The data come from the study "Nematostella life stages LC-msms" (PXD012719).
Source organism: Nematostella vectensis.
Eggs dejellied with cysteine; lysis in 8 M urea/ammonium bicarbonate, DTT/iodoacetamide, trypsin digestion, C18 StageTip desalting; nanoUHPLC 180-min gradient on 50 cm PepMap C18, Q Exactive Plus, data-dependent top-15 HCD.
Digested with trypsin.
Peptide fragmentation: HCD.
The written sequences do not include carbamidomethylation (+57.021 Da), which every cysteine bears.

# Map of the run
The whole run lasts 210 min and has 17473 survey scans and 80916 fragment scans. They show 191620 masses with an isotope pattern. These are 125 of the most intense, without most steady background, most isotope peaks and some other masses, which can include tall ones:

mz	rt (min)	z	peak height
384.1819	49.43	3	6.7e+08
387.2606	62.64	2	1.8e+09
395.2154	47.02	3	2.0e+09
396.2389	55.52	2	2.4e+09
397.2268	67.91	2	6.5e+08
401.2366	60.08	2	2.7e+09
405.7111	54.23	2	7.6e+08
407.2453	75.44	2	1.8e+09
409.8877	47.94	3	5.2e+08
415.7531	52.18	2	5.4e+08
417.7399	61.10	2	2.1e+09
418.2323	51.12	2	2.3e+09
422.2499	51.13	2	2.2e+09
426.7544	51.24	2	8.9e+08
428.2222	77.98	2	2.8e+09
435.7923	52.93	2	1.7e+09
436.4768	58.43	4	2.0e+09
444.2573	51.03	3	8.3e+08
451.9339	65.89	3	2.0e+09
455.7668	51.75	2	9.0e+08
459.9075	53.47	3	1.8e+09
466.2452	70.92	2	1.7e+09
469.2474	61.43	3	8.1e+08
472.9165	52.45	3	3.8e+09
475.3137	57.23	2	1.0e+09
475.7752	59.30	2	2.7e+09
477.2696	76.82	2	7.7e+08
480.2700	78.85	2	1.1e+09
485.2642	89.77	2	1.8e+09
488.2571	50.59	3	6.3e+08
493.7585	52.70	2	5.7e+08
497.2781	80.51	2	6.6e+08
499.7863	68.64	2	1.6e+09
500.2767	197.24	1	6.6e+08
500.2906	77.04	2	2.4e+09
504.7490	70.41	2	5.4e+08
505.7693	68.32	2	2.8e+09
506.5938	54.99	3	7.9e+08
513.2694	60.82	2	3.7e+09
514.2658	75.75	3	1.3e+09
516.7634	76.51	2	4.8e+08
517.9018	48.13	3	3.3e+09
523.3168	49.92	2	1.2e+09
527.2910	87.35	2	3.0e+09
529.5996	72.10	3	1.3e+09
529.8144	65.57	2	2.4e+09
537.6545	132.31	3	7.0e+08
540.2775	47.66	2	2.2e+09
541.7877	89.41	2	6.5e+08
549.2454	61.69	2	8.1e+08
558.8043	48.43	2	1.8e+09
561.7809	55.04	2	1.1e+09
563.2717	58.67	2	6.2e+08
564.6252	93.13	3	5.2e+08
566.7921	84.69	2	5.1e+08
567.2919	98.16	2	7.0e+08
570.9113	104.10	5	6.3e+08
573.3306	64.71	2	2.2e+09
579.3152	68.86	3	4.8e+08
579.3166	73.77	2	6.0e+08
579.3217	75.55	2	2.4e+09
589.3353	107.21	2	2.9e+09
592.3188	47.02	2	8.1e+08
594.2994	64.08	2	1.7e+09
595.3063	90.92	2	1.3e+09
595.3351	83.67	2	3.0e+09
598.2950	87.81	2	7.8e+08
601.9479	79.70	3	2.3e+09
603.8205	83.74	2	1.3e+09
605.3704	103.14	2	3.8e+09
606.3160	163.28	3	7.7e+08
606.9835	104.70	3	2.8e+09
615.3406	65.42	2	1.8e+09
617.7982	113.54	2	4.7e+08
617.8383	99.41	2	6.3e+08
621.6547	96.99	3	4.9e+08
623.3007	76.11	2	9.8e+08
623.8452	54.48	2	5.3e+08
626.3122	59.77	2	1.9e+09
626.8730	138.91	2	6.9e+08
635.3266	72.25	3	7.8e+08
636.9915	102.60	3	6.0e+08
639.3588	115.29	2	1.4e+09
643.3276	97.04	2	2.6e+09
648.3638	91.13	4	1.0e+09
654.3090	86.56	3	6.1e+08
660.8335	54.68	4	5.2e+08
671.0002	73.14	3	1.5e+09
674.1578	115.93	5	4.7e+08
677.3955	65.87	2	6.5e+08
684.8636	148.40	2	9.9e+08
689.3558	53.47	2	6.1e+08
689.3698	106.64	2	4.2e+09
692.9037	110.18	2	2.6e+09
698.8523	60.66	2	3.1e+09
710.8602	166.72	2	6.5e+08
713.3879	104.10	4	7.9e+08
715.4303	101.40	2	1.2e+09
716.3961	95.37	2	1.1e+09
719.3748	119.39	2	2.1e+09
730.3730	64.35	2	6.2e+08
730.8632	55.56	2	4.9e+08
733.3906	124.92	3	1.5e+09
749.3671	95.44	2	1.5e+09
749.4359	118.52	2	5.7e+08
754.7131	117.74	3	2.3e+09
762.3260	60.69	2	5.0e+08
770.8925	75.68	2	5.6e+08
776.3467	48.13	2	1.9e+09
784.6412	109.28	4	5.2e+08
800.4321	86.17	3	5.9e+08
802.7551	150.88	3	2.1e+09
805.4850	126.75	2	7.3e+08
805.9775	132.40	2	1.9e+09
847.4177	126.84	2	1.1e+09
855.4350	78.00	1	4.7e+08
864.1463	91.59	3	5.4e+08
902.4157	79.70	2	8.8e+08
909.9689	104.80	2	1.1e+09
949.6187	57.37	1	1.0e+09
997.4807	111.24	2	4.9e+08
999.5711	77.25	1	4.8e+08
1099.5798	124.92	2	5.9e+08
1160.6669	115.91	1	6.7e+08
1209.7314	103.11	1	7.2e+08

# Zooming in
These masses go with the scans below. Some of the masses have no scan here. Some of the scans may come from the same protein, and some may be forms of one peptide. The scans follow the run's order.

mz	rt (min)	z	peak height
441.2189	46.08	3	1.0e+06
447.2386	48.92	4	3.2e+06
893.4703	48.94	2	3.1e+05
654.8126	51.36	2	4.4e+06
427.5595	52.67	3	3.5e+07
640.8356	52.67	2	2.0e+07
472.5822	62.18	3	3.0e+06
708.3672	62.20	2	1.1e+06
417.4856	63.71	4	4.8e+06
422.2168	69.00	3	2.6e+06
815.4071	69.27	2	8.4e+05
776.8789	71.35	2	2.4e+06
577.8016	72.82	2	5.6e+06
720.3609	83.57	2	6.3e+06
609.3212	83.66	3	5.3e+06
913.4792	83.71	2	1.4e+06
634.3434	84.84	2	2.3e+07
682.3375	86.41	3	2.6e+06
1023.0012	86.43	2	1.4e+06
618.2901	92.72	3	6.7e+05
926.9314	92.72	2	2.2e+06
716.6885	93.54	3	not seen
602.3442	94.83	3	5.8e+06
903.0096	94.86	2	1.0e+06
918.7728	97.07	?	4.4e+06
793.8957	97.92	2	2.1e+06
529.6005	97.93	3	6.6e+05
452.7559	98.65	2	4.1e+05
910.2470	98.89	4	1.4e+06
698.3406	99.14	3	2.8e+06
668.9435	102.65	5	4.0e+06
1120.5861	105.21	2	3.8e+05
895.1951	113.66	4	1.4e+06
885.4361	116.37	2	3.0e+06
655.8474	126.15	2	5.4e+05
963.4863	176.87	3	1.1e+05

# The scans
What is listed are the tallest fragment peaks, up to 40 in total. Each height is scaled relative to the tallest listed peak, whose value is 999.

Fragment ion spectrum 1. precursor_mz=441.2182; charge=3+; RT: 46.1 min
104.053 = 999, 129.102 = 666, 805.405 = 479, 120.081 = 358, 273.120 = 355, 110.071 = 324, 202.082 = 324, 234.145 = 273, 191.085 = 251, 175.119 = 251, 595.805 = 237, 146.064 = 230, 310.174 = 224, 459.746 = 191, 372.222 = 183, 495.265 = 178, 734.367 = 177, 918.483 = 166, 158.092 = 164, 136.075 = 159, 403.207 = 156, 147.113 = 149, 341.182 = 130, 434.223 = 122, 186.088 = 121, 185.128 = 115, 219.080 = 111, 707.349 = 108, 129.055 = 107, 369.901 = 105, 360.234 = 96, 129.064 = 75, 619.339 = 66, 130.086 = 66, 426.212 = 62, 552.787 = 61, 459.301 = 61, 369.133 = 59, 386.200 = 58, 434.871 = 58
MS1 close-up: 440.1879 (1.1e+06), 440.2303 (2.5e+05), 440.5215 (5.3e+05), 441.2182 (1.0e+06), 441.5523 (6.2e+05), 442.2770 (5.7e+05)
Fragment annotation: 104.053 imm. M; 129.102 y1-H2O+; 130.086 y1-NH3+; 147.113 y1+; 158.092 int(NA-CO); 185.128 int(AL); 186.088 int(NA); 191.085 a2+; 202.082 int(SN); 219.080 b2+; 234.145 y2+; 273.120 int(SNA); 310.174 y6++; 386.200 int(SNAL); 403.207 y8++; 434.223 y4+; 459.746 y9++; 495.265 y10++; 595.805 y12++; 619.339 y6+; 734.367 y7+; 805.405 y8+; 918.483 y9+
Likeliest peptide: MSNALADGKAESK, probability 99%
Source protein: CDC20/Fizzy WD40 domain-containing protein (NEMVEDRAFT_v1g137394, A7SY11)

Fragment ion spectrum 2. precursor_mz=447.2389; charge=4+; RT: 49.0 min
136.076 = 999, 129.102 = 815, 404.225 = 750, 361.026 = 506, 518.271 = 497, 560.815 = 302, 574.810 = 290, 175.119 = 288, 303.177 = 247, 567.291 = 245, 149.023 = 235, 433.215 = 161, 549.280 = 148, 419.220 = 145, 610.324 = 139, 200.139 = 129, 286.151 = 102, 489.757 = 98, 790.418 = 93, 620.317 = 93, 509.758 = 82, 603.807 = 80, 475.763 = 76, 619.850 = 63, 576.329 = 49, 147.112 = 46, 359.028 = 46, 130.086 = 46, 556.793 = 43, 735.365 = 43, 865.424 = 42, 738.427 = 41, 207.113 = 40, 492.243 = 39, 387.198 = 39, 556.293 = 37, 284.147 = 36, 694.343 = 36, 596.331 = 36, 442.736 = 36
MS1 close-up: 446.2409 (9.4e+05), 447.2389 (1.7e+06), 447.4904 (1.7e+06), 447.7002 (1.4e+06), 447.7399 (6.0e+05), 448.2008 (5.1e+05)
Fragment annotation: 136.076 imm. Y; 175.119 y1+; 200.139 b2+; 284.147 y4++; 286.151 y2-NH3+; 303.177 y2+; 387.198 y3-NH3+; 404.225 y3+; 433.215 b8++; 442.736 precursor-H2O++++; 489.757 b9++; 509.758 b10-NH3++; 518.271 b10++; 549.280 y4-H2O+; 567.291 y4+; 574.810 b11++; 610.324 b12++; 620.317 y5-H2O+; 735.365 y13-H2O++; 790.418 y7-H2O+; 865.424 b8+
Likeliest peptide: AKVNNNSHLGLAYTQR, probability 99%
Source protein: Voltage-dependent anion-selective channel protein 2 (NEMVEDRAFT_v1g194326, A7SWS9)

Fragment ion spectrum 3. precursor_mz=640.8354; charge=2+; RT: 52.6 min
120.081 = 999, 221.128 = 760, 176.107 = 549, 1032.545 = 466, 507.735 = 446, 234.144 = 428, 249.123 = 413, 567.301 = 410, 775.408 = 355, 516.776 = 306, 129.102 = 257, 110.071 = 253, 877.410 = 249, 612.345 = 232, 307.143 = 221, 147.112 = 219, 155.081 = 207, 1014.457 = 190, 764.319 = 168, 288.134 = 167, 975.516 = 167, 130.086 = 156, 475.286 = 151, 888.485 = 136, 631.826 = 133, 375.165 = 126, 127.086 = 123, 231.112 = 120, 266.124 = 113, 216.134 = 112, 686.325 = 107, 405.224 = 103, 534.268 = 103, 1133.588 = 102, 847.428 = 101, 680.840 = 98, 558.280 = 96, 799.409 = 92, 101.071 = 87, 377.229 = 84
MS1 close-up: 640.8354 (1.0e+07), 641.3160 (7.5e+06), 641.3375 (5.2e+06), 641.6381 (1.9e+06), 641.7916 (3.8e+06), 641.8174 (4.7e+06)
Fragment annotation: 101.071 imm. Q; 110.071 imm. H; 120.081 imm. F; 129.102 y1-H2O+; 130.086 y1-NH3+; 147.112 y1+; 216.134 y2-H2O+; 221.128 a2+; 231.112 b2-H2O+; 234.144 y2+; 249.123 b2+; 266.124 int(HQ); 288.134 b3-H2O+; 375.165 b4-H2O+; 475.286 y4+; 516.776 y9++; 567.301 y10++; 612.345 y5+; 631.826 precursor-H2O++; 775.408 y6+; 888.485 y7+; 975.516 y8+; 1032.545 y9+; 1133.588 y10+
Likeliest peptide: FTGSIYHQISK, probability 99%
Source protein: Voltage-dependent anion-selective channel protein 2 (NEMVEDRAFT_v1g194326, A7SWS9)

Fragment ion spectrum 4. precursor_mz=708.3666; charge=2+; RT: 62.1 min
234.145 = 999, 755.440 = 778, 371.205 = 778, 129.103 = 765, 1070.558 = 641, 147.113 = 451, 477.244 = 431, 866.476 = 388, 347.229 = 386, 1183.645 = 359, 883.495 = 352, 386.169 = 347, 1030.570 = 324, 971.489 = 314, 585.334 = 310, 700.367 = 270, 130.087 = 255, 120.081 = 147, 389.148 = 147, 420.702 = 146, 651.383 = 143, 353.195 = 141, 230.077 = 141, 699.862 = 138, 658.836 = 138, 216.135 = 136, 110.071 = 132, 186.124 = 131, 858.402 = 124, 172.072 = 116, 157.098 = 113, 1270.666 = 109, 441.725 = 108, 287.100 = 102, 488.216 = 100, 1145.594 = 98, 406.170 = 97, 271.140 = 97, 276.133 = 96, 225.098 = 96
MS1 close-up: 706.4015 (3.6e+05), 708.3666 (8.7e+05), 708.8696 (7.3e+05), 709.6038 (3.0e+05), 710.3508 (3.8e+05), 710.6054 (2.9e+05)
Fragment annotation: 110.071 imm. H; 120.081 imm. F; 129.103 a2+; 130.087 y1-NH3+; 147.113 y1+; 157.098 b2+; 172.072 int(GN); 216.135 y2-H2O+; 225.098 int(HS); 230.077 int(ND); 234.145 y2+; 271.140 b3+; 276.133 int(FQ); 287.100 int(GND); 353.195 y3-H2O+; 371.205 y3+; 386.169 b4+; 585.334 y5+; 658.836 y12++; 699.862 precursor-NH3++; 755.440 y7+; 866.476 y8-NH3+; 883.495 y8+; 1030.570 y9+; 1145.594 y10+
Likeliest peptide: VGNDFQGLTLHSK, probability 99%
Source protein: VOC domain-containing protein (NEMVEDRAFT_v1g179620, A7RM33)

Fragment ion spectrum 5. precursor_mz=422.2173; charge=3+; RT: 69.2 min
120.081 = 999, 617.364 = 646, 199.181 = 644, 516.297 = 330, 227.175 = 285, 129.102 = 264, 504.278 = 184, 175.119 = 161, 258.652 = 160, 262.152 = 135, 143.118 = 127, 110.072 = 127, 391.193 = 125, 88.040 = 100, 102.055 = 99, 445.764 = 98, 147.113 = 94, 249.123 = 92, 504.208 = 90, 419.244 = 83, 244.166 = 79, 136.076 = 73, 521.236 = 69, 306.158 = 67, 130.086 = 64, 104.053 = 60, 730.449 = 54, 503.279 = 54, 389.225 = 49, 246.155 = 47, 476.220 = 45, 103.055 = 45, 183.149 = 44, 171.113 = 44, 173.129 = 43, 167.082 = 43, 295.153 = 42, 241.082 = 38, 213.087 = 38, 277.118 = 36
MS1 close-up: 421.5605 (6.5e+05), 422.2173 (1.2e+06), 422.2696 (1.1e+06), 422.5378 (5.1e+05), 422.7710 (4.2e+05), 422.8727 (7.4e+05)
Fragment annotation: 88.040 imm. D; 104.053 imm. M; 136.076 imm. Y; 175.119 y1+; 258.652 y4++; 306.158 y2+; 419.244 y3+; 504.208 b4-NH3+; 516.297 y4+; 521.236 b4+
Likeliest peptide: KYDNLDPLMR, probability 99%
Source protein: Formimidoyltransferase-cyclodeaminase (NEMVEDRAFT_v1g162049, A7RRV9)

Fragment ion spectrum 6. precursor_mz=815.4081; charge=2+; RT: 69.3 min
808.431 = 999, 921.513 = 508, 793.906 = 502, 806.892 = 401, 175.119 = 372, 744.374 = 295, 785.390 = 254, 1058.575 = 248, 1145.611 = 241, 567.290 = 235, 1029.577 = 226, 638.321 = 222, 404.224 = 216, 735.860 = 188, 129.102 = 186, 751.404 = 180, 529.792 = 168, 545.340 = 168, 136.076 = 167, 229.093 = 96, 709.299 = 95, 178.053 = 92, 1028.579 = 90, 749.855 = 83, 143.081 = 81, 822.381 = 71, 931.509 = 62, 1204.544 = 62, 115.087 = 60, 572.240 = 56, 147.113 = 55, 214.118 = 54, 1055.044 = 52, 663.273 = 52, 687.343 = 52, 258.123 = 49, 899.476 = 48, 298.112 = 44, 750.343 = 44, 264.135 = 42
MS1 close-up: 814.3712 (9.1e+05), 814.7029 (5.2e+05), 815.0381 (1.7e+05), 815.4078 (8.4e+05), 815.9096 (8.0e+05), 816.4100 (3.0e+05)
Relative to scan 2, the neutral mass is about 156.12 Da lighter. Shared peaks include scan 2's y1+, y3+ and y4+. Shifted by that mass: scan 2's b8+ to 709.299 (b6+ here).
Fragment annotation: 115.087 a1+; 136.076 imm. Y; 143.081 b1+; 175.119 y1+; 229.093 int(NN); 404.224 y3+; 529.792 y9++; 567.290 y4+; 572.240 b5+; 638.321 y5+; 687.343 y12++; 709.299 b6+; 735.860 y13-NH3++; 744.374 y13++; 751.404 y6+; 806.892 precursor-NH3++; 808.431 y7+; 822.381 b7+; 921.513 y8+; 1058.575 y9+; 1145.611 y10+
Likeliest peptide: (carb)-VNNNSHLGLAYTQR, probability 90%
Source protein: Voltage-dependent anion-selective channel protein 2 (NEMVEDRAFT_v1g194326, A7SWS9)

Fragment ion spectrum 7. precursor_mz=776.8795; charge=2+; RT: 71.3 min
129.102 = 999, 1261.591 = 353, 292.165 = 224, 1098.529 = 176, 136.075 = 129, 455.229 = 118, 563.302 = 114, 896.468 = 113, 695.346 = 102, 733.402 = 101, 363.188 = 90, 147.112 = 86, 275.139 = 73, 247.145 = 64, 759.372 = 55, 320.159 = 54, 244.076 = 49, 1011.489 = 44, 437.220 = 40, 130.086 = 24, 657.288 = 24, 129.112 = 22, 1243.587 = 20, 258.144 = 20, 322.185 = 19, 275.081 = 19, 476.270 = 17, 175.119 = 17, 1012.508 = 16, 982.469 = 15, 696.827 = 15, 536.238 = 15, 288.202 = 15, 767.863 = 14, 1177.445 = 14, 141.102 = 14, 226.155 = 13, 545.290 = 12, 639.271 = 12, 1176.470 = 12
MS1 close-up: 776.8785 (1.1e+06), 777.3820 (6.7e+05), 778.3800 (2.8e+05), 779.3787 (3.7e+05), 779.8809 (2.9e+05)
Fragment annotation: 129.102 y1-H2O+; 130.086 y1-NH3+; 136.075 imm. Y; 147.112 y1+; 258.144 y2-H2O+; 275.139 b2-NH3+; 292.165 b2+; 363.188 y3+; 437.220 b3-H2O+; 455.229 b3+; 476.270 y4+; 545.290 y5-H2O+; 563.302 y5+; 639.271 b5-H2O+; 657.288 b5+; 695.346 y12++; 733.402 y7+; 896.468 y8+; 1011.489 y9+; 1098.529 y10+; 1243.587 y11-H2O+; 1261.591 y11+
Likeliest peptide: YKYSDYGISLSEK, probability 99%
Source protein: Voltage-dependent anion-selective channel protein 2 (NEMVEDRAFT_v1g194326, A7SWS9)

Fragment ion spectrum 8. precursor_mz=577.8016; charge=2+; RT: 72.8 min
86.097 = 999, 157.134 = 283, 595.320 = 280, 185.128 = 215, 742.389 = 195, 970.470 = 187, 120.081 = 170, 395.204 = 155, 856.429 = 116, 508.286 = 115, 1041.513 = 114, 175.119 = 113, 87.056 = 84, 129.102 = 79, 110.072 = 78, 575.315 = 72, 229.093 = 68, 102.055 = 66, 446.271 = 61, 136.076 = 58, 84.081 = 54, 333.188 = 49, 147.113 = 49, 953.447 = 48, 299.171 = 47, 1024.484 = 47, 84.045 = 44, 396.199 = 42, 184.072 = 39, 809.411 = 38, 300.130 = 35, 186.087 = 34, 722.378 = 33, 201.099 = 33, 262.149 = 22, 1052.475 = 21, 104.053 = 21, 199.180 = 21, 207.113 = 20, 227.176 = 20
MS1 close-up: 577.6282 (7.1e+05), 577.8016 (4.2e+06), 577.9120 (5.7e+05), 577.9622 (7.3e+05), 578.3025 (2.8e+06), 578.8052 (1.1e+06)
Fragment annotation: 86.097 imm. L/I; 87.056 imm. N; 120.081 imm. F; 136.076 imm. Y; 157.134 a2+; 175.119 y1+; 185.128 b2+; 186.087 int(AN); 201.099 int(NN-CO); 229.093 int(NN); 299.171 b3+; 300.130 int(ANN); 395.204 y3+; 508.286 y4+; 595.320 y5+; 742.389 y6+; 856.429 y7+; 953.447 y8-NH3+; 970.470 y8+; 1024.484 y9-NH3+; 1041.513 y9+
Likeliest peptide: IANNFSLGYR, probability 99%
Source protein: Voltage-dependent anion-selective channel protein 2 (NEMVEDRAFT_v1g194326, A7SWS9)

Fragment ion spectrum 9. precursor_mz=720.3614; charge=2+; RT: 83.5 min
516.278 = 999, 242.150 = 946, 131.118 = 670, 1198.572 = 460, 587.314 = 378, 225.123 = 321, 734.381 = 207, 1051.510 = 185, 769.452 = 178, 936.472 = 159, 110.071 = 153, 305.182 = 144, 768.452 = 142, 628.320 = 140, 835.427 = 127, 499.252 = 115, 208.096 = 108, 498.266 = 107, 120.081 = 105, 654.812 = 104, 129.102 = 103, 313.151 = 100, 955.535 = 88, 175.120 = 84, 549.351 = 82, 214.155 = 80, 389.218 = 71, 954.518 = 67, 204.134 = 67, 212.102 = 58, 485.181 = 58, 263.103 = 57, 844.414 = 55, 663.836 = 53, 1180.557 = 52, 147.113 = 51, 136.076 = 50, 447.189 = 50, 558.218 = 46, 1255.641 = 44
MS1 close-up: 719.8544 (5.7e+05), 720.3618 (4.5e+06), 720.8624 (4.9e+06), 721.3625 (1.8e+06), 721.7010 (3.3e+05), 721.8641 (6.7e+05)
Fragment annotation: 120.081 imm. F; 129.102 y1-H2O+; 147.113 y1+; 204.134 y2+; 212.102 int(PN); 214.155 a2+; 225.123 b2-NH3+; 242.150 b2+; 263.103 int(FD); 305.182 y3+; 313.151 int(PNT); 389.218 b3+; 498.266 y5-H2O+; 499.252 y5-NH3+; 516.278 y5+; 587.314 y6+; 654.812 y12-H2O++; 734.381 y7+; 835.427 y8+; 936.472 y9+; 1051.510 y10+; 1180.557 y11-H2O+; 1198.572 y11+
Likeliest peptide: LQFDTTFAPNTGK, probability 99%
Source protein: Voltage-dependent anion-selective channel protein 2 (NEMVEDRAFT_v1g194326, A7SWS9)

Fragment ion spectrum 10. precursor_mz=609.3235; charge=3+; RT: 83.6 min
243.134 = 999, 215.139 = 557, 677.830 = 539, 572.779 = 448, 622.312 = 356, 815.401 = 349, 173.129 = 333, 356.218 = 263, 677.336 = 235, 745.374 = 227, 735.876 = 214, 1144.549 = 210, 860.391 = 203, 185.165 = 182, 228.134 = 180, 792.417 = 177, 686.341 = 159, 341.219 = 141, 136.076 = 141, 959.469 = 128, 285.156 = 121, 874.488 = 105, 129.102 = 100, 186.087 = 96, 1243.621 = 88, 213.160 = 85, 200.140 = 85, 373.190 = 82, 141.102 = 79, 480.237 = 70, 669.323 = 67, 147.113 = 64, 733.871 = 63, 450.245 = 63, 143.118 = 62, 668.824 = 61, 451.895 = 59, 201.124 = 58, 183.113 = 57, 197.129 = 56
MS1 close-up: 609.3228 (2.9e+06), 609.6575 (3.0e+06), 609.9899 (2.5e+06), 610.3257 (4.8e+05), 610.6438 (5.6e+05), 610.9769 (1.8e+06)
Fragment annotation: 185.165 int(LV-CO); 186.087 int(GQ); 200.140 int(VQ-CO); 213.160 int(LV); 215.139 a2+; 228.134 int(VQ); 243.134 b2+; 285.156 int(QVG); 341.219 int(LVQ); 356.218 b3+; 373.190 y7++; 450.245 y4+; 480.237 y9++; 572.779 y11++; 622.312 y12++; 677.336 y13-H2O++; 677.830 y13-NH3++; 686.341 y13++; 735.876 y14++; 745.374 y7+; 792.417 y15++; 959.469 y9+; 1144.549 y11+; 1243.621 y12+
Likeliest peptide: LELVQVGQVDHGTAFGR, probability 99%
Source protein: VOC domain-containing protein (NEMVEDRAFT_v1g179620, A7RM33)

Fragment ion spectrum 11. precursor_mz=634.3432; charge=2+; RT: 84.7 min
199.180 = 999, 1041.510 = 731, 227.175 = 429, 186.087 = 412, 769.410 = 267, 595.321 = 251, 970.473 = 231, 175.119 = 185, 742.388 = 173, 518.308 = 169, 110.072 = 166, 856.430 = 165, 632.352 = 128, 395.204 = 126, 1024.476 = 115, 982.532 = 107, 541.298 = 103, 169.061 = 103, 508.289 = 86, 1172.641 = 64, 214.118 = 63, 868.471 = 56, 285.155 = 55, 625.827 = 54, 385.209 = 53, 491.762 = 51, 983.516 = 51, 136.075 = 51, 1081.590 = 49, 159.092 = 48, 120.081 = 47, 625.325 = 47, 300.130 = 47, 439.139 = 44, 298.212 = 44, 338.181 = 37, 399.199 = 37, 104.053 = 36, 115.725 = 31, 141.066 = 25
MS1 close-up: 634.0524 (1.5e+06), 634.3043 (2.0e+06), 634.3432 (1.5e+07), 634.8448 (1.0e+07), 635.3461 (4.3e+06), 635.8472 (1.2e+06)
Relative to scan 8, the neutral mass is about 113.08 Da heavier. Shared peaks include scan 8's y1+, y3+, y4+, y5+, y6+, y7+, y8+ and y9+. Moved by the same mass: scan 8's b2+ to 298.212 (b3+ here).
Fragment annotation: 120.081 imm. F; 136.075 imm. Y; 175.119 y1+; 186.087 int(AN); 199.180 a2+; 227.175 b2+; 298.212 b3+; 300.130 int(ANN); 338.181 y2+; 395.204 y3+; 508.289 y4+; 595.321 y5+; 625.827 precursor-NH3++; 742.388 y6+; 856.430 y7+; 970.473 y8+; 1024.476 y9-NH3+; 1041.510 y9+
Likeliest peptide: LIANNFSLGYR, probability 99%
Source protein: Voltage-dependent anion-selective channel protein 2 (NEMVEDRAFT_v1g194326, A7SWS9)

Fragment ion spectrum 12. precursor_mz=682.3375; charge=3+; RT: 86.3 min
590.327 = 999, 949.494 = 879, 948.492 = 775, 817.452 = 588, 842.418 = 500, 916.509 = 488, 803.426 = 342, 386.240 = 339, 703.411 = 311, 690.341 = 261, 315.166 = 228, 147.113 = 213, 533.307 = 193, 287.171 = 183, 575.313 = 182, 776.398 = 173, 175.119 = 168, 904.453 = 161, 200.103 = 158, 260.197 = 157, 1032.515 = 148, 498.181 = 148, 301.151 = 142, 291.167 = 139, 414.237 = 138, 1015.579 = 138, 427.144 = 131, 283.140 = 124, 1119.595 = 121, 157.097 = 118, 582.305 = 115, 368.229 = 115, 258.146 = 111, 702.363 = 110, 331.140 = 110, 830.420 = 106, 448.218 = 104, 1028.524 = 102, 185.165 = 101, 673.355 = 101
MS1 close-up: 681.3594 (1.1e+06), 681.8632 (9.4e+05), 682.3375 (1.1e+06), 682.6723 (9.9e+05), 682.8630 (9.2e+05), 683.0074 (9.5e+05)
Fragment annotation: 147.113 y1+; 200.103 b2+; 260.197 y2+; 301.151 a3+; 427.144 b4-NH3+; 498.181 b5-NH3+; 776.398 y6+; 904.453 y7+; 1032.515 y8+
Likeliest peptide: QAEDAVSLAQQQCQEVLK, probability 90%
Source protein: Formimidoyltransferase-cyclodeaminase (NEMVEDRAFT_v1g162049, A7RRV9)

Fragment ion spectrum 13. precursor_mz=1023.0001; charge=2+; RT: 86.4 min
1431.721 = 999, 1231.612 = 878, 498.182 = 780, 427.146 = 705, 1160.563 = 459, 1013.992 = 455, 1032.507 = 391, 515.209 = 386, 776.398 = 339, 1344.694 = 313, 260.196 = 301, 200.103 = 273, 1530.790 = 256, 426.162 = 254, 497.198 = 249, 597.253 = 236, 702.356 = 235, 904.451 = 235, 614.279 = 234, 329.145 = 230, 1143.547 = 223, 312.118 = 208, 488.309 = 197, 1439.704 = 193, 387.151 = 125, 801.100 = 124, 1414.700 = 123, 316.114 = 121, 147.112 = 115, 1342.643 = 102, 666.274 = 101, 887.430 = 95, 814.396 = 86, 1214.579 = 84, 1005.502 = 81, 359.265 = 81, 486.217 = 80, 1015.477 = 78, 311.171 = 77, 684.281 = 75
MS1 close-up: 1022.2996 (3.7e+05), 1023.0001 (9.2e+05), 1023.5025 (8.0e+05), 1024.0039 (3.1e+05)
The same neutral mass as scan 12, in a different charge state and at about the same time. The peaks in common include that scan's b2+, y1+, y2+, y6+, y7+ and y8+.
Fragment annotation: 147.112 y1+; 200.103 b2+; 260.196 y2+; 312.118 b3-NH3+; 316.114 int(AED); 329.145 b3+; 359.265 y3+; 387.151 int(AEDA); 426.162 b4-H2O+; 427.146 b4-NH3+; 488.309 y4+; 497.198 b5-H2O+; 498.182 b5-NH3+; 515.209 b5+; 597.253 b6-NH3+; 614.279 b6+; 684.281 b7-NH3+; 776.398 y6+; 814.396 b8+; 887.430 y7-NH3+; 904.451 y7+; 1013.992 precursor-H2O++; 1015.477 y8-NH3+; 1032.507 y8+; 1143.547 y9-NH3+; 1160.563 y9+; 1214.579 y10-NH3+; 1231.612 y10+; 1344.694 y11+; 1414.700 y12-NH3+; 1431.721 y12+; 1530.790 y13+
Likeliest peptide: QAEDAVSLAQQQCQEVLK, probability 99%
Source protein: Formimidoyltransferase-cyclodeaminase (NEMVEDRAFT_v1g162049, A7RRV9)

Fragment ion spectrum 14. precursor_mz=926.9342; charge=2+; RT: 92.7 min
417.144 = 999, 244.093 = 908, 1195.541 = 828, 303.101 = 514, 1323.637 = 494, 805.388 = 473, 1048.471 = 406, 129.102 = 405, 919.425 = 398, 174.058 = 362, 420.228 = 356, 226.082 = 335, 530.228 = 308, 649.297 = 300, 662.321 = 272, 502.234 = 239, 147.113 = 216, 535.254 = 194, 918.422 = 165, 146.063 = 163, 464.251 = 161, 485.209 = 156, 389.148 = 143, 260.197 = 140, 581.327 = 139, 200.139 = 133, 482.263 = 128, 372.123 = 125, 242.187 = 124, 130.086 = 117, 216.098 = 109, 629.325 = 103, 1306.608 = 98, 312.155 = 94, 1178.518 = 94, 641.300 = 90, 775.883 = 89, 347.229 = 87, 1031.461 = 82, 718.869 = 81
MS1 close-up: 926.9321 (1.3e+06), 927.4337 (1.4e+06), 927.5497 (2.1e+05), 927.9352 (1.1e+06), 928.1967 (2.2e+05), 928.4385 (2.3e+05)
Fragment annotation: 129.102 y1-H2O+; 130.086 y1-NH3+; 146.063 a1+; 147.113 y1+; 174.058 b1+; 216.098 int(EN-CO); 226.082 int(EN-H2O); 242.187 y2-H2O+; 244.093 int(EN); 260.197 y2+; 303.101 b2+; 389.148 a3+; 417.144 b3+; 420.228 y3+; 502.234 a4+; 530.228 b4+; 535.254 y4+; 641.300 b5-NH3+; 649.297 y5+; 662.321 y11++; 718.869 y12++; 775.883 y13++; 805.388 b6+; 918.422 precursor-NH3++; 919.425 y8+; 1048.471 b8+; 1178.518 y10-NH3+; 1195.541 y10+; 1306.608 y11-NH3+; 1323.637 y11+
Likeliest peptide: (ac)-MENIKFENGVNDCLK, probability 99%
Source protein: CDC20/Fizzy WD40 domain-containing protein (NEMVEDRAFT_v1g137394, A7SY11)

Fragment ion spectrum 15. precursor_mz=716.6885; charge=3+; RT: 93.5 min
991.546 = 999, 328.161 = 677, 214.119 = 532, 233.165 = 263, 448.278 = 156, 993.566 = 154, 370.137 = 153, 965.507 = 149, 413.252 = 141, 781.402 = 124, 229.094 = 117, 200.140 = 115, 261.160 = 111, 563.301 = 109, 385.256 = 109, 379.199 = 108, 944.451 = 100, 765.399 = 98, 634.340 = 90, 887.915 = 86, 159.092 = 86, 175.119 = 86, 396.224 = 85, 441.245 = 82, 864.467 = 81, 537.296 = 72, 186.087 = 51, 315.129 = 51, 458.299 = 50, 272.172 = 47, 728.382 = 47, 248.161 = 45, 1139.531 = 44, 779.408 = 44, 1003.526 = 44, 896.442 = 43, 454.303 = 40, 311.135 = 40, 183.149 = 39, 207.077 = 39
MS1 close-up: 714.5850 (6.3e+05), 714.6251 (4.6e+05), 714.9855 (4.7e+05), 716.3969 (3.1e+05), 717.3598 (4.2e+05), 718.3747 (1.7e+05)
Fragment annotation: 175.119 y1+; 233.165 a2+; 261.160 b2+; 272.172 y2+; 385.256 y3+; 887.915 y15++; 896.442 b8+; 944.451 y16++; 1139.531 y9+
Likeliest peptide: FILTNSGYLQDHQMDIPR, probability 90%
Source protein: NADH:ubiquinone oxidoreductase intermediate-associated protein 30 domain-containing protein (NEMVEDRAFT_v1g167541, A7S7X8)

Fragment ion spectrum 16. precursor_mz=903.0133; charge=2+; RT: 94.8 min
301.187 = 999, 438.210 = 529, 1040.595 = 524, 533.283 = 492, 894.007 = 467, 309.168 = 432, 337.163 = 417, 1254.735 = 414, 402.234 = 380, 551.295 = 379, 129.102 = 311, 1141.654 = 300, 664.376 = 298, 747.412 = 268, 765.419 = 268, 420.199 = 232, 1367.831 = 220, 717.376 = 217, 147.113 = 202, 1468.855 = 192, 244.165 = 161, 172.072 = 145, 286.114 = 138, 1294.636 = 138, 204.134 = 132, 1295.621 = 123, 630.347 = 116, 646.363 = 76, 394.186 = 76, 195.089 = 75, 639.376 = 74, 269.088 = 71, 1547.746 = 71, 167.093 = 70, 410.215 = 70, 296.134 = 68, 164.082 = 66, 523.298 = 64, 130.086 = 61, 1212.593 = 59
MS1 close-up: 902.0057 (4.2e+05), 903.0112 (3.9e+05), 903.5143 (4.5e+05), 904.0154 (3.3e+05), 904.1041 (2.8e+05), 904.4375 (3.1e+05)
Fragment annotation: 129.102 y1-H2O+; 130.086 y1-NH3+; 147.113 y1+; 167.093 int(GH-CO); 195.089 int(GH); 204.134 y2+; 296.134 int(GHT); 301.187 y3+; 309.168 a4+; 337.163 b4+; 402.234 y4+; 410.215 a5+; 420.199 b5-H2O+; 438.210 b5+; 523.298 a6+; 533.283 b6-H2O+; 551.295 b6+; 630.347 y6+; 639.376 int(PLISLD); 646.363 b7-H2O+; 664.376 b7+; 717.376 y7+; 747.412 b8-H2O+; 765.419 b8+; 894.007 precursor-H2O++; 1040.595 y10+; 1141.654 y11+; 1254.735 y12+; 1367.831 y13+; 1468.855 y14+
Likeliest peptide: AAGHTILTPLISLDTPGK, probability 99%
Source protein: VOC domain-containing protein (NEMVEDRAFT_v1g179620, A7RM33)

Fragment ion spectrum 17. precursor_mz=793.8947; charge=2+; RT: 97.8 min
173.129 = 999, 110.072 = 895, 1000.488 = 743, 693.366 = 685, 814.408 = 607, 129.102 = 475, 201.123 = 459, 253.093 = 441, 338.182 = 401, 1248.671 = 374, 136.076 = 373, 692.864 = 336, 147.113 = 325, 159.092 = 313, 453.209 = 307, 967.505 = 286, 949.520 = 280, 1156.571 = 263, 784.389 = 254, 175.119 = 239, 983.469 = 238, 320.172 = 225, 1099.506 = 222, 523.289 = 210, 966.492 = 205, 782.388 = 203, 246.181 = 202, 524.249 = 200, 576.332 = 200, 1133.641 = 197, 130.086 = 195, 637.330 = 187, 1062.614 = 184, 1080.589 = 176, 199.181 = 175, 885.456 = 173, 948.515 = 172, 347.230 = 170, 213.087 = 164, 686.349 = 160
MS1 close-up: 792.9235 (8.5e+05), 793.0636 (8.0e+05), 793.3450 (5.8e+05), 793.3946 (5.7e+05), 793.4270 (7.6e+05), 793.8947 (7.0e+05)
Fragment annotation: 129.102 y1-H2O+; 130.086 y1-NH3+; 136.076 imm. Y; 147.113 y1+; 159.092 imm. W; 173.129 a2+; 201.123 b2+; 246.181 y2+; 523.289 y4+; 686.349 y5+; 814.408 y7+; 983.469 y8-NH3+; 1000.488 y8+; 1156.571 y10+
Likeliest peptide: SLETGVWGAYYNVK, probability 99%
Source protein: Formimidoyltransferase-cyclodeaminase (NEMVEDRAFT_v1g162049, A7RRV9)

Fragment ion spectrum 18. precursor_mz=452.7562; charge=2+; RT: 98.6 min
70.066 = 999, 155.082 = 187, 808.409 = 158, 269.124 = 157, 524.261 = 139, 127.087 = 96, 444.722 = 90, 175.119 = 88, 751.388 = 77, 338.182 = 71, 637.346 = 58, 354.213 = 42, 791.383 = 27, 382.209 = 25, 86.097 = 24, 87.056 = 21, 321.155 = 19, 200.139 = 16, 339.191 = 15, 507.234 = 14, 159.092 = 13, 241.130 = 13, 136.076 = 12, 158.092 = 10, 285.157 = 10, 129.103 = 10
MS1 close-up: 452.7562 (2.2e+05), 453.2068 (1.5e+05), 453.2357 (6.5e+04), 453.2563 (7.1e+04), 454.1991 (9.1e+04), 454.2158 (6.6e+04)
Fragment annotation: 86.097 imm. L/I; 87.056 a1+; 129.103 y1-H2O+; 200.139 a2+; 339.191 y5++
Likeliest peptide: (carb)-ALHFVFK, probability 25%
Source protein: VOC domain-containing protein (NEMVEDRAFT_v1g179620, A7RM33), if the peptide is right

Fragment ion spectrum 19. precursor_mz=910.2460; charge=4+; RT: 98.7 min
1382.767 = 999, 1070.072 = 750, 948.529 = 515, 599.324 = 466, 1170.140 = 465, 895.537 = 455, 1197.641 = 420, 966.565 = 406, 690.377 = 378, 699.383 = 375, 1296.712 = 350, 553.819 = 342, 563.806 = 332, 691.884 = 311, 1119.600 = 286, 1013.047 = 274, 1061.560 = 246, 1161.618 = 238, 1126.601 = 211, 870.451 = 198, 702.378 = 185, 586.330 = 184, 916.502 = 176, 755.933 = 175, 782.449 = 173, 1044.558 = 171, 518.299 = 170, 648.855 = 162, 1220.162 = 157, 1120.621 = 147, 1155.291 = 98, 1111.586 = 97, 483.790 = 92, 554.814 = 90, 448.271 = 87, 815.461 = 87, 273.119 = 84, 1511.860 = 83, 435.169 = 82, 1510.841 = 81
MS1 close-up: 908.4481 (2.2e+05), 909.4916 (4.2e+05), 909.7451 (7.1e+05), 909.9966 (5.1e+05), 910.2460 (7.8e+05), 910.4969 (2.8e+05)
Fragment annotation: 273.119 int(GSQ); 448.271 b9++; 483.790 b10++; 563.806 b11++; 586.330 b6+; 599.324 b12++; 648.855 b13++; 690.377 b14-H2O++; 691.884 y12++; 699.383 b14++; 702.378 y6+; 755.933 y13++; 782.449 b8+; 815.461 y7+; 870.451 b17++; 895.537 b9+; 916.502 y8+; 948.529 y17++; 966.565 b10+; 1013.047 y18++; 1044.558 y9+; 1061.560 y19-NH3++; 1070.072 y19++; 1119.600 y20++; 1120.621 b32+++; 1126.601 b11+; 1161.618 y21-NH3++; 1170.140 y21++; 1197.641 b12+; 1296.712 b13+; 1382.767 y12+; 1510.841 y13+
Likeliest peptide: ATGVTRPVIACAVTVNEGSQLKPQIQTLQNAIEK via the M+3 peak, probability 99%
Source protein: Ribosomal protein eL8/eL30/eS12/Gadd45 domain-containing protein (NEMVEDRAFT_v1g170685, A7SHG4)

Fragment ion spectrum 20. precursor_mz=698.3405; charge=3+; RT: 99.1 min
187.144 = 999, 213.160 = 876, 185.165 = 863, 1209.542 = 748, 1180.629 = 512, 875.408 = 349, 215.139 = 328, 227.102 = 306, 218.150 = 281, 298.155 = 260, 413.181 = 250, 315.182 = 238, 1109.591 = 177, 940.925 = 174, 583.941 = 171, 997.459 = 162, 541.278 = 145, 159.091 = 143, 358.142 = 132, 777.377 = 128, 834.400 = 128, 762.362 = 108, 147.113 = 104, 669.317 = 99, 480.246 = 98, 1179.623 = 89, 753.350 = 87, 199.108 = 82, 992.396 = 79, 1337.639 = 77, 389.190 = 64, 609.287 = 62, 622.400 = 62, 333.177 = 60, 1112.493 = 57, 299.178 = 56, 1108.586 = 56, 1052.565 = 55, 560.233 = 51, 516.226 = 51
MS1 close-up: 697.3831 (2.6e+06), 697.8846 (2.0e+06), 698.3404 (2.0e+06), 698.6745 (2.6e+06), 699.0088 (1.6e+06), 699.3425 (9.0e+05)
Fragment annotation: 147.113 y1+; 159.091 imm. W; 185.165 a2+; 199.108 int(PE-CO); 213.160 b2+; 218.150 y2+; 227.102 int(PE); 315.182 int(WK); 333.177 y3+; 358.142 int(MPE); 389.190 y7++; 413.181 int(PEW); 480.246 y4+; 541.278 int(PEWK); 560.233 int(PAEFD); 583.941 y15+++; 609.287 y5+; 669.317 y12++; 753.350 y13-H2O++; 762.362 y13++; 777.377 y7+; 834.400 y8+; 875.408 y15++; 940.925 y16++; 997.459 y9+; 1112.493 y10+; 1209.542 y11+; 1337.639 y12+
Likeliest peptide: IVMPEWKPDYGPAEFDAK, probability 99%
Source protein: Formimidoyltransferase-cyclodeaminase (NEMVEDRAFT_v1g162049, A7RRV9)

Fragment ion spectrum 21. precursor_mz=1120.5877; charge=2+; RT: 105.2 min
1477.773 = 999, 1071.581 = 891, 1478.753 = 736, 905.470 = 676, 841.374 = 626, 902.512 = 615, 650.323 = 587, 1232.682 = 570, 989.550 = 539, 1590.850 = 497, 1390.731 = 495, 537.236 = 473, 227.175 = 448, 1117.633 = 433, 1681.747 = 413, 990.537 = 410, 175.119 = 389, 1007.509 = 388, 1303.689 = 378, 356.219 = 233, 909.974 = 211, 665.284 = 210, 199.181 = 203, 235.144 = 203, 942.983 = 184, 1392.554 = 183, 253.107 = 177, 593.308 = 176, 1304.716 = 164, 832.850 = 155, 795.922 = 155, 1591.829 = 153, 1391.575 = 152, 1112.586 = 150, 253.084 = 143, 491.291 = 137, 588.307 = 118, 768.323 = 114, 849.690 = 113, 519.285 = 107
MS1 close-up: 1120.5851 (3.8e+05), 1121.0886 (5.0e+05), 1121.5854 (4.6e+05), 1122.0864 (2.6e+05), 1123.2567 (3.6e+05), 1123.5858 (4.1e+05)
Fragment annotation: 175.119 y1+; 199.181 a2+; 227.175 b2+; 356.219 b3+; 491.291 a4+; 519.285 b4+; 537.236 int(IEYM); 593.308 y5+; 650.323 b5+; 795.922 y15++; 902.512 y8+; 942.983 y17++; 989.550 y9+; 1007.509 y18++; 1117.633 y10+; 1232.682 y11+; 1303.689 y12+; 1390.731 y13+; 1477.773 y14+; 1590.850 y15+
Likeliest peptide: IIEYMISSADKSPLVSMTVR, probability 99%
Source protein: Formimidoyltransferase-cyclodeaminase (NEMVEDRAFT_v1g162049, A7RRV9)

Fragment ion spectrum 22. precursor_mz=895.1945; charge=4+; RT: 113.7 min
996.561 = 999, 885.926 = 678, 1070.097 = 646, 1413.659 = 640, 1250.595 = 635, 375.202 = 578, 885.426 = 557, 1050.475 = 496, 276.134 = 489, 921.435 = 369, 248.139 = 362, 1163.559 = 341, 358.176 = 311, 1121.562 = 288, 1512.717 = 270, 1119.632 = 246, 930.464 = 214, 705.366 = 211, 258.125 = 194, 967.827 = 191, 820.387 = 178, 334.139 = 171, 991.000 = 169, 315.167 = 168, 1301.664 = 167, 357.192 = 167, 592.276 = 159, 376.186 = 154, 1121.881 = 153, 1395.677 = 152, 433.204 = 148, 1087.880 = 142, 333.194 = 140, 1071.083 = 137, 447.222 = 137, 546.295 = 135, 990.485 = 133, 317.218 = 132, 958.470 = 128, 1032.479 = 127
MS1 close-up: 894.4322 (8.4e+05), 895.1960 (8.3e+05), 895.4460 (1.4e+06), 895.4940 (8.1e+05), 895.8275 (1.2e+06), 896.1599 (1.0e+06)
Fragment annotation: nothing assigned
Likeliest peptide: not identified

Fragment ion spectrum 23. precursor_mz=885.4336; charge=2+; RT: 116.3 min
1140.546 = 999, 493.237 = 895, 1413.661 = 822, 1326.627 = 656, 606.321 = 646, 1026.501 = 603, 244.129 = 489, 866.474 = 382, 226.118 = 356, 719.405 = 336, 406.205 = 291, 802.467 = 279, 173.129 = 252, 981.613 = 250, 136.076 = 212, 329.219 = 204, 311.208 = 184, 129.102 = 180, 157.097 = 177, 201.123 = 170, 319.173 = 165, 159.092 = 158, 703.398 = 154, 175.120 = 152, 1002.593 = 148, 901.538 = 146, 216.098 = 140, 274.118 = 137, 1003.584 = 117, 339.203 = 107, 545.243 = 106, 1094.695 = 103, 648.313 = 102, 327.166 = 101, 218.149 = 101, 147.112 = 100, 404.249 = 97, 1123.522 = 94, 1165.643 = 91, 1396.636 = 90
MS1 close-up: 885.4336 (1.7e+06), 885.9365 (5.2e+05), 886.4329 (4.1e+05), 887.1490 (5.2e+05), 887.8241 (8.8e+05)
Fragment annotation: 129.102 a2+; 157.097 b2+; 159.092 imm. W; 173.129 int(SL-CO); 175.120 y1+; 201.123 int(SL); 226.118 b3-H2O+; 244.129 b3+; 274.118 int(SW); 319.173 y3+; 339.203 b4-H2O+; 406.205 y4+; 493.237 y5+; 606.321 y6+; 719.405 y7+; 866.474 y8+; 1026.501 y9+; 1123.522 y10-NH3+; 1140.546 y10+; 1326.627 y11+; 1396.636 y12-NH3+; 1413.661 y12+
Likeliest peptide: VGSLSWNCFLLSSGSR, probability 99%
Source protein: CDC20/Fizzy WD40 domain-containing protein (NEMVEDRAFT_v1g137394, A7SY11)

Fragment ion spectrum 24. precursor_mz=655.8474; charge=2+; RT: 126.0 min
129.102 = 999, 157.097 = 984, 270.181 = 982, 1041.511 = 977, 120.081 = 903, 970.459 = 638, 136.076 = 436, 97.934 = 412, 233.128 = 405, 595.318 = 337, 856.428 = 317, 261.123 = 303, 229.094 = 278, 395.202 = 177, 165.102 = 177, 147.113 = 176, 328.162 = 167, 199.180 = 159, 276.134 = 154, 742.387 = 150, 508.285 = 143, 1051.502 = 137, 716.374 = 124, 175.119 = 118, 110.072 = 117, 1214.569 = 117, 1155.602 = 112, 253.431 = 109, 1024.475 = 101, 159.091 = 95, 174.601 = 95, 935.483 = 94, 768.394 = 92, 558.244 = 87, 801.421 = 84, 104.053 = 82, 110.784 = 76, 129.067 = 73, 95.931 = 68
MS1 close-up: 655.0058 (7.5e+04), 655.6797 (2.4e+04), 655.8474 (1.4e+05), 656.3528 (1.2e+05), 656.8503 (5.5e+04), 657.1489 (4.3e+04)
Relative to scan 11, the neutral mass is about 43.01 Da heavier. Recurring here: that scan's y1+, y3+, y4+, y5+, y6+, y7+, y8+ and y9+. Shifted by that mass: that scan's b2+ to 270.181.
Fragment annotation: 120.081 imm. F; 129.102 a1+; 136.076 imm. Y; 157.097 b1+; 175.119 y1+; 229.094 int(NN); 270.181 b2+; 395.202 y3+; 508.285 y4+; 595.318 y5+; 716.374 b6+; 742.387 y6+; 856.428 y7+; 970.459 y8+; 1024.475 y9-NH3+; 1041.511 y9+
Likeliest peptide: (carb)-LIANNFSLGYR, probability 85%
Source protein: Voltage-dependent anion-selective channel protein 2 (NEMVEDRAFT_v1g194326, A7SWS9)

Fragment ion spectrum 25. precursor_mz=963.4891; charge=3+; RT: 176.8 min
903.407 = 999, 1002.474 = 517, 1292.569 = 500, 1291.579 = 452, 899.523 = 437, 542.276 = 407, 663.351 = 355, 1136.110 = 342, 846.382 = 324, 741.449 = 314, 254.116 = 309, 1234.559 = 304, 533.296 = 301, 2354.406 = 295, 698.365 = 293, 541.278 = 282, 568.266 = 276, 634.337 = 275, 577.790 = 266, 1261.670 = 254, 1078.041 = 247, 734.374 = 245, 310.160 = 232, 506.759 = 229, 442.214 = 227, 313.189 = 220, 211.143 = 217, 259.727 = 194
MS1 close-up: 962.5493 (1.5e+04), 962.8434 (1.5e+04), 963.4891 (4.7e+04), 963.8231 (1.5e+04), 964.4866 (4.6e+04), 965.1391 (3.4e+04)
Fragment annotation: 313.189 int(AAIG); 568.266 y5+; 846.382 y7+; 903.407 y8+; 1002.474 y9+
Likeliest peptide: TSAPGGGSAAAAIAAIGAALGTM(ox)VGFMSYGNK via the M+2 peak, probability 35%; or TSAP(ox)GGGSAAAAIAAIGAALGTMVGFMSYGNK via the M+2 peak, probability 25%
Too few site-determining ions to place the modification firmly.
Source protein: Formimidoyltransferase-cyclodeaminase (NEMVEDRAFT_v1g162049, A7RRV9), if the peptide is right

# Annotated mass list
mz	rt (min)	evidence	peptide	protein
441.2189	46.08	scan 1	MSNALADGKAESK	CDC20/Fizzy WD40 domain-containing protein (A7SY11)
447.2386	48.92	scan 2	AKVNNNSHLGLAYTQR	Voltage-dependent anion-selective channel protein 2 (A7SWS9)
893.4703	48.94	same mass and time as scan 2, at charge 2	AKVNNNSHLGLAYTQR	Voltage-dependent anion-selective channel protein 2 (A7SWS9)
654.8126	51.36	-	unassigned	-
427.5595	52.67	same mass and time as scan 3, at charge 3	FTGSIYHQISK	Voltage-dependent anion-selective channel protein 2 (A7SWS9)
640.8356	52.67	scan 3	FTGSIYHQISK	Voltage-dependent anion-selective channel protein 2 (A7SWS9)
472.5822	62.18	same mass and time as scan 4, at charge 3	VGNDFQGLTLHSK	VOC domain-containing protein (A7RM33)
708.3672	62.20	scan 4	VGNDFQGLTLHSK	VOC domain-containing protein (A7RM33)
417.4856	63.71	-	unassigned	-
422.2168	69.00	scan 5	KYDNLDPLMR	Formimidoyltransferase-cyclodeaminase (A7RRV9)
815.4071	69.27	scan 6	(carb)-VNNNSHLGLAYTQR	Voltage-dependent anion-selective channel protein 2 (A7SWS9)
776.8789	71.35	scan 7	YKYSDYGISLSEK	Voltage-dependent anion-selective channel protein 2 (A7SWS9)
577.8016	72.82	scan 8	IANNFSLGYR	Voltage-dependent anion-selective channel protein 2 (A7SWS9)
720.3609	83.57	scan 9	LQFDTTFAPNTGK	Voltage-dependent anion-selective channel protein 2 (A7SWS9)
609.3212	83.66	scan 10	LELVQVGQVDHGTAFGR	VOC domain-containing protein (A7RM33)
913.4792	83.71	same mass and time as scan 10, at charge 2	LELVQVGQVDHGTAFGR	VOC domain-containing protein (A7RM33)
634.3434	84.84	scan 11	LIANNFSLGYR	Voltage-dependent anion-selective channel protein 2 (A7SWS9)
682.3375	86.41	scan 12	QAEDAVSLAQQQCQEVLK	Formimidoyltransferase-cyclodeaminase (A7RRV9)
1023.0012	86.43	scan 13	QAEDAVSLAQQQCQEVLK	Formimidoyltransferase-cyclodeaminase (A7RRV9)
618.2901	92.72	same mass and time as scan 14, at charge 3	(ac)-MENIKFENGVNDCLK	CDC20/Fizzy WD40 domain-containing protein (A7SY11)
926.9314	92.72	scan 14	(ac)-MENIKFENGVNDCLK	CDC20/Fizzy WD40 domain-containing protein (A7SY11)
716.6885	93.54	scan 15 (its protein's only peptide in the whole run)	FILTNSGYLQDHQMDIPR	NADH:ubiquinone oxidoreductase intermediate-associated protein 30 domain-containing protein (A7S7X8) (rests on one peptide)
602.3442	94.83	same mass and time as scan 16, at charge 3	AAGHTILTPLISLDTPGK	VOC domain-containing protein (A7RM33)
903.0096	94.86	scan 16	AAGHTILTPLISLDTPGK	VOC domain-containing protein (A7RM33)
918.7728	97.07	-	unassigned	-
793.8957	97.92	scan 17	SLETGVWGAYYNVK	Formimidoyltransferase-cyclodeaminase (A7RRV9)
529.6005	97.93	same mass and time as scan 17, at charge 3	SLETGVWGAYYNVK	Formimidoyltransferase-cyclodeaminase (A7RRV9)
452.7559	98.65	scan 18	(carb)-ALHFVFK (only a guess)	VOC domain-containing protein (A7RM33), if the peptide is right
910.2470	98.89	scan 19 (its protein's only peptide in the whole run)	ATGVTRPVIACAVTVNEGSQLKPQIQTLQNAIEK via the M+3 peak	Ribosomal protein eL8/eL30/eS12/Gadd45 domain-containing protein (A7SHG4) (rests on one peptide)
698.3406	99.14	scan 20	IVMPEWKPDYGPAEFDAK	Formimidoyltransferase-cyclodeaminase (A7RRV9)
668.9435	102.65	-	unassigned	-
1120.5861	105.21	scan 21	IIEYMISSADKSPLVSMTVR	Formimidoyltransferase-cyclodeaminase (A7RRV9)
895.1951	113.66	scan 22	unassigned	-
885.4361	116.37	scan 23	VGSLSWNCFLLSSGSR	CDC20/Fizzy WD40 domain-containing protein (A7SY11)
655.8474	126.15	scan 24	(carb)-LIANNFSLGYR	Voltage-dependent anion-selective channel protein 2 (A7SWS9)
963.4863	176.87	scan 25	TSAPGGGSAAAAIAAIGAALGTM(ox)VGFMSYGNK via the M+2 peak (only a guess)	Formimidoyltransferase-cyclodeaminase (A7RRV9), if the peptide is right

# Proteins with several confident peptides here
- Scans 1, 14 and 23: 3 peptides of CDC20/Fizzy WD40 domain-containing protein (NEMVEDRAFT_v1g137394, A7SY11). These scans cover residues 1-15, 133-145 and 290-305 of its 526 residues.
- Scans 2, 3, 6, 7, 8, 9, 11 and 24: 7 peptides of Voltage-dependent anion-selective channel protein 2 (NEMVEDRAFT_v1g194326, A7SWS9). These scans cover residues 63-75, 98-110, 165-175, 191-201 and 236-251 of its 284 residues.
- Scans 4, 10 and 16: 3 peptides of VOC domain-containing protein (NEMVEDRAFT_v1g179620, A7RM33). These scans cover residues 82-94, 181-197 and 216-233 of its 294 residues. Scan 18 may belong here too.
- Scans 5, 12, 13, 17, 20 and 21: 5 peptides of Formimidoyltransferase-cyclodeaminase (NEMVEDRAFT_v1g162049, A7RRV9). These scans cover residues 185-202, 353-372, 414-423, 517-530 and 548-565 of its 573 residues. Scan 25 may belong here too.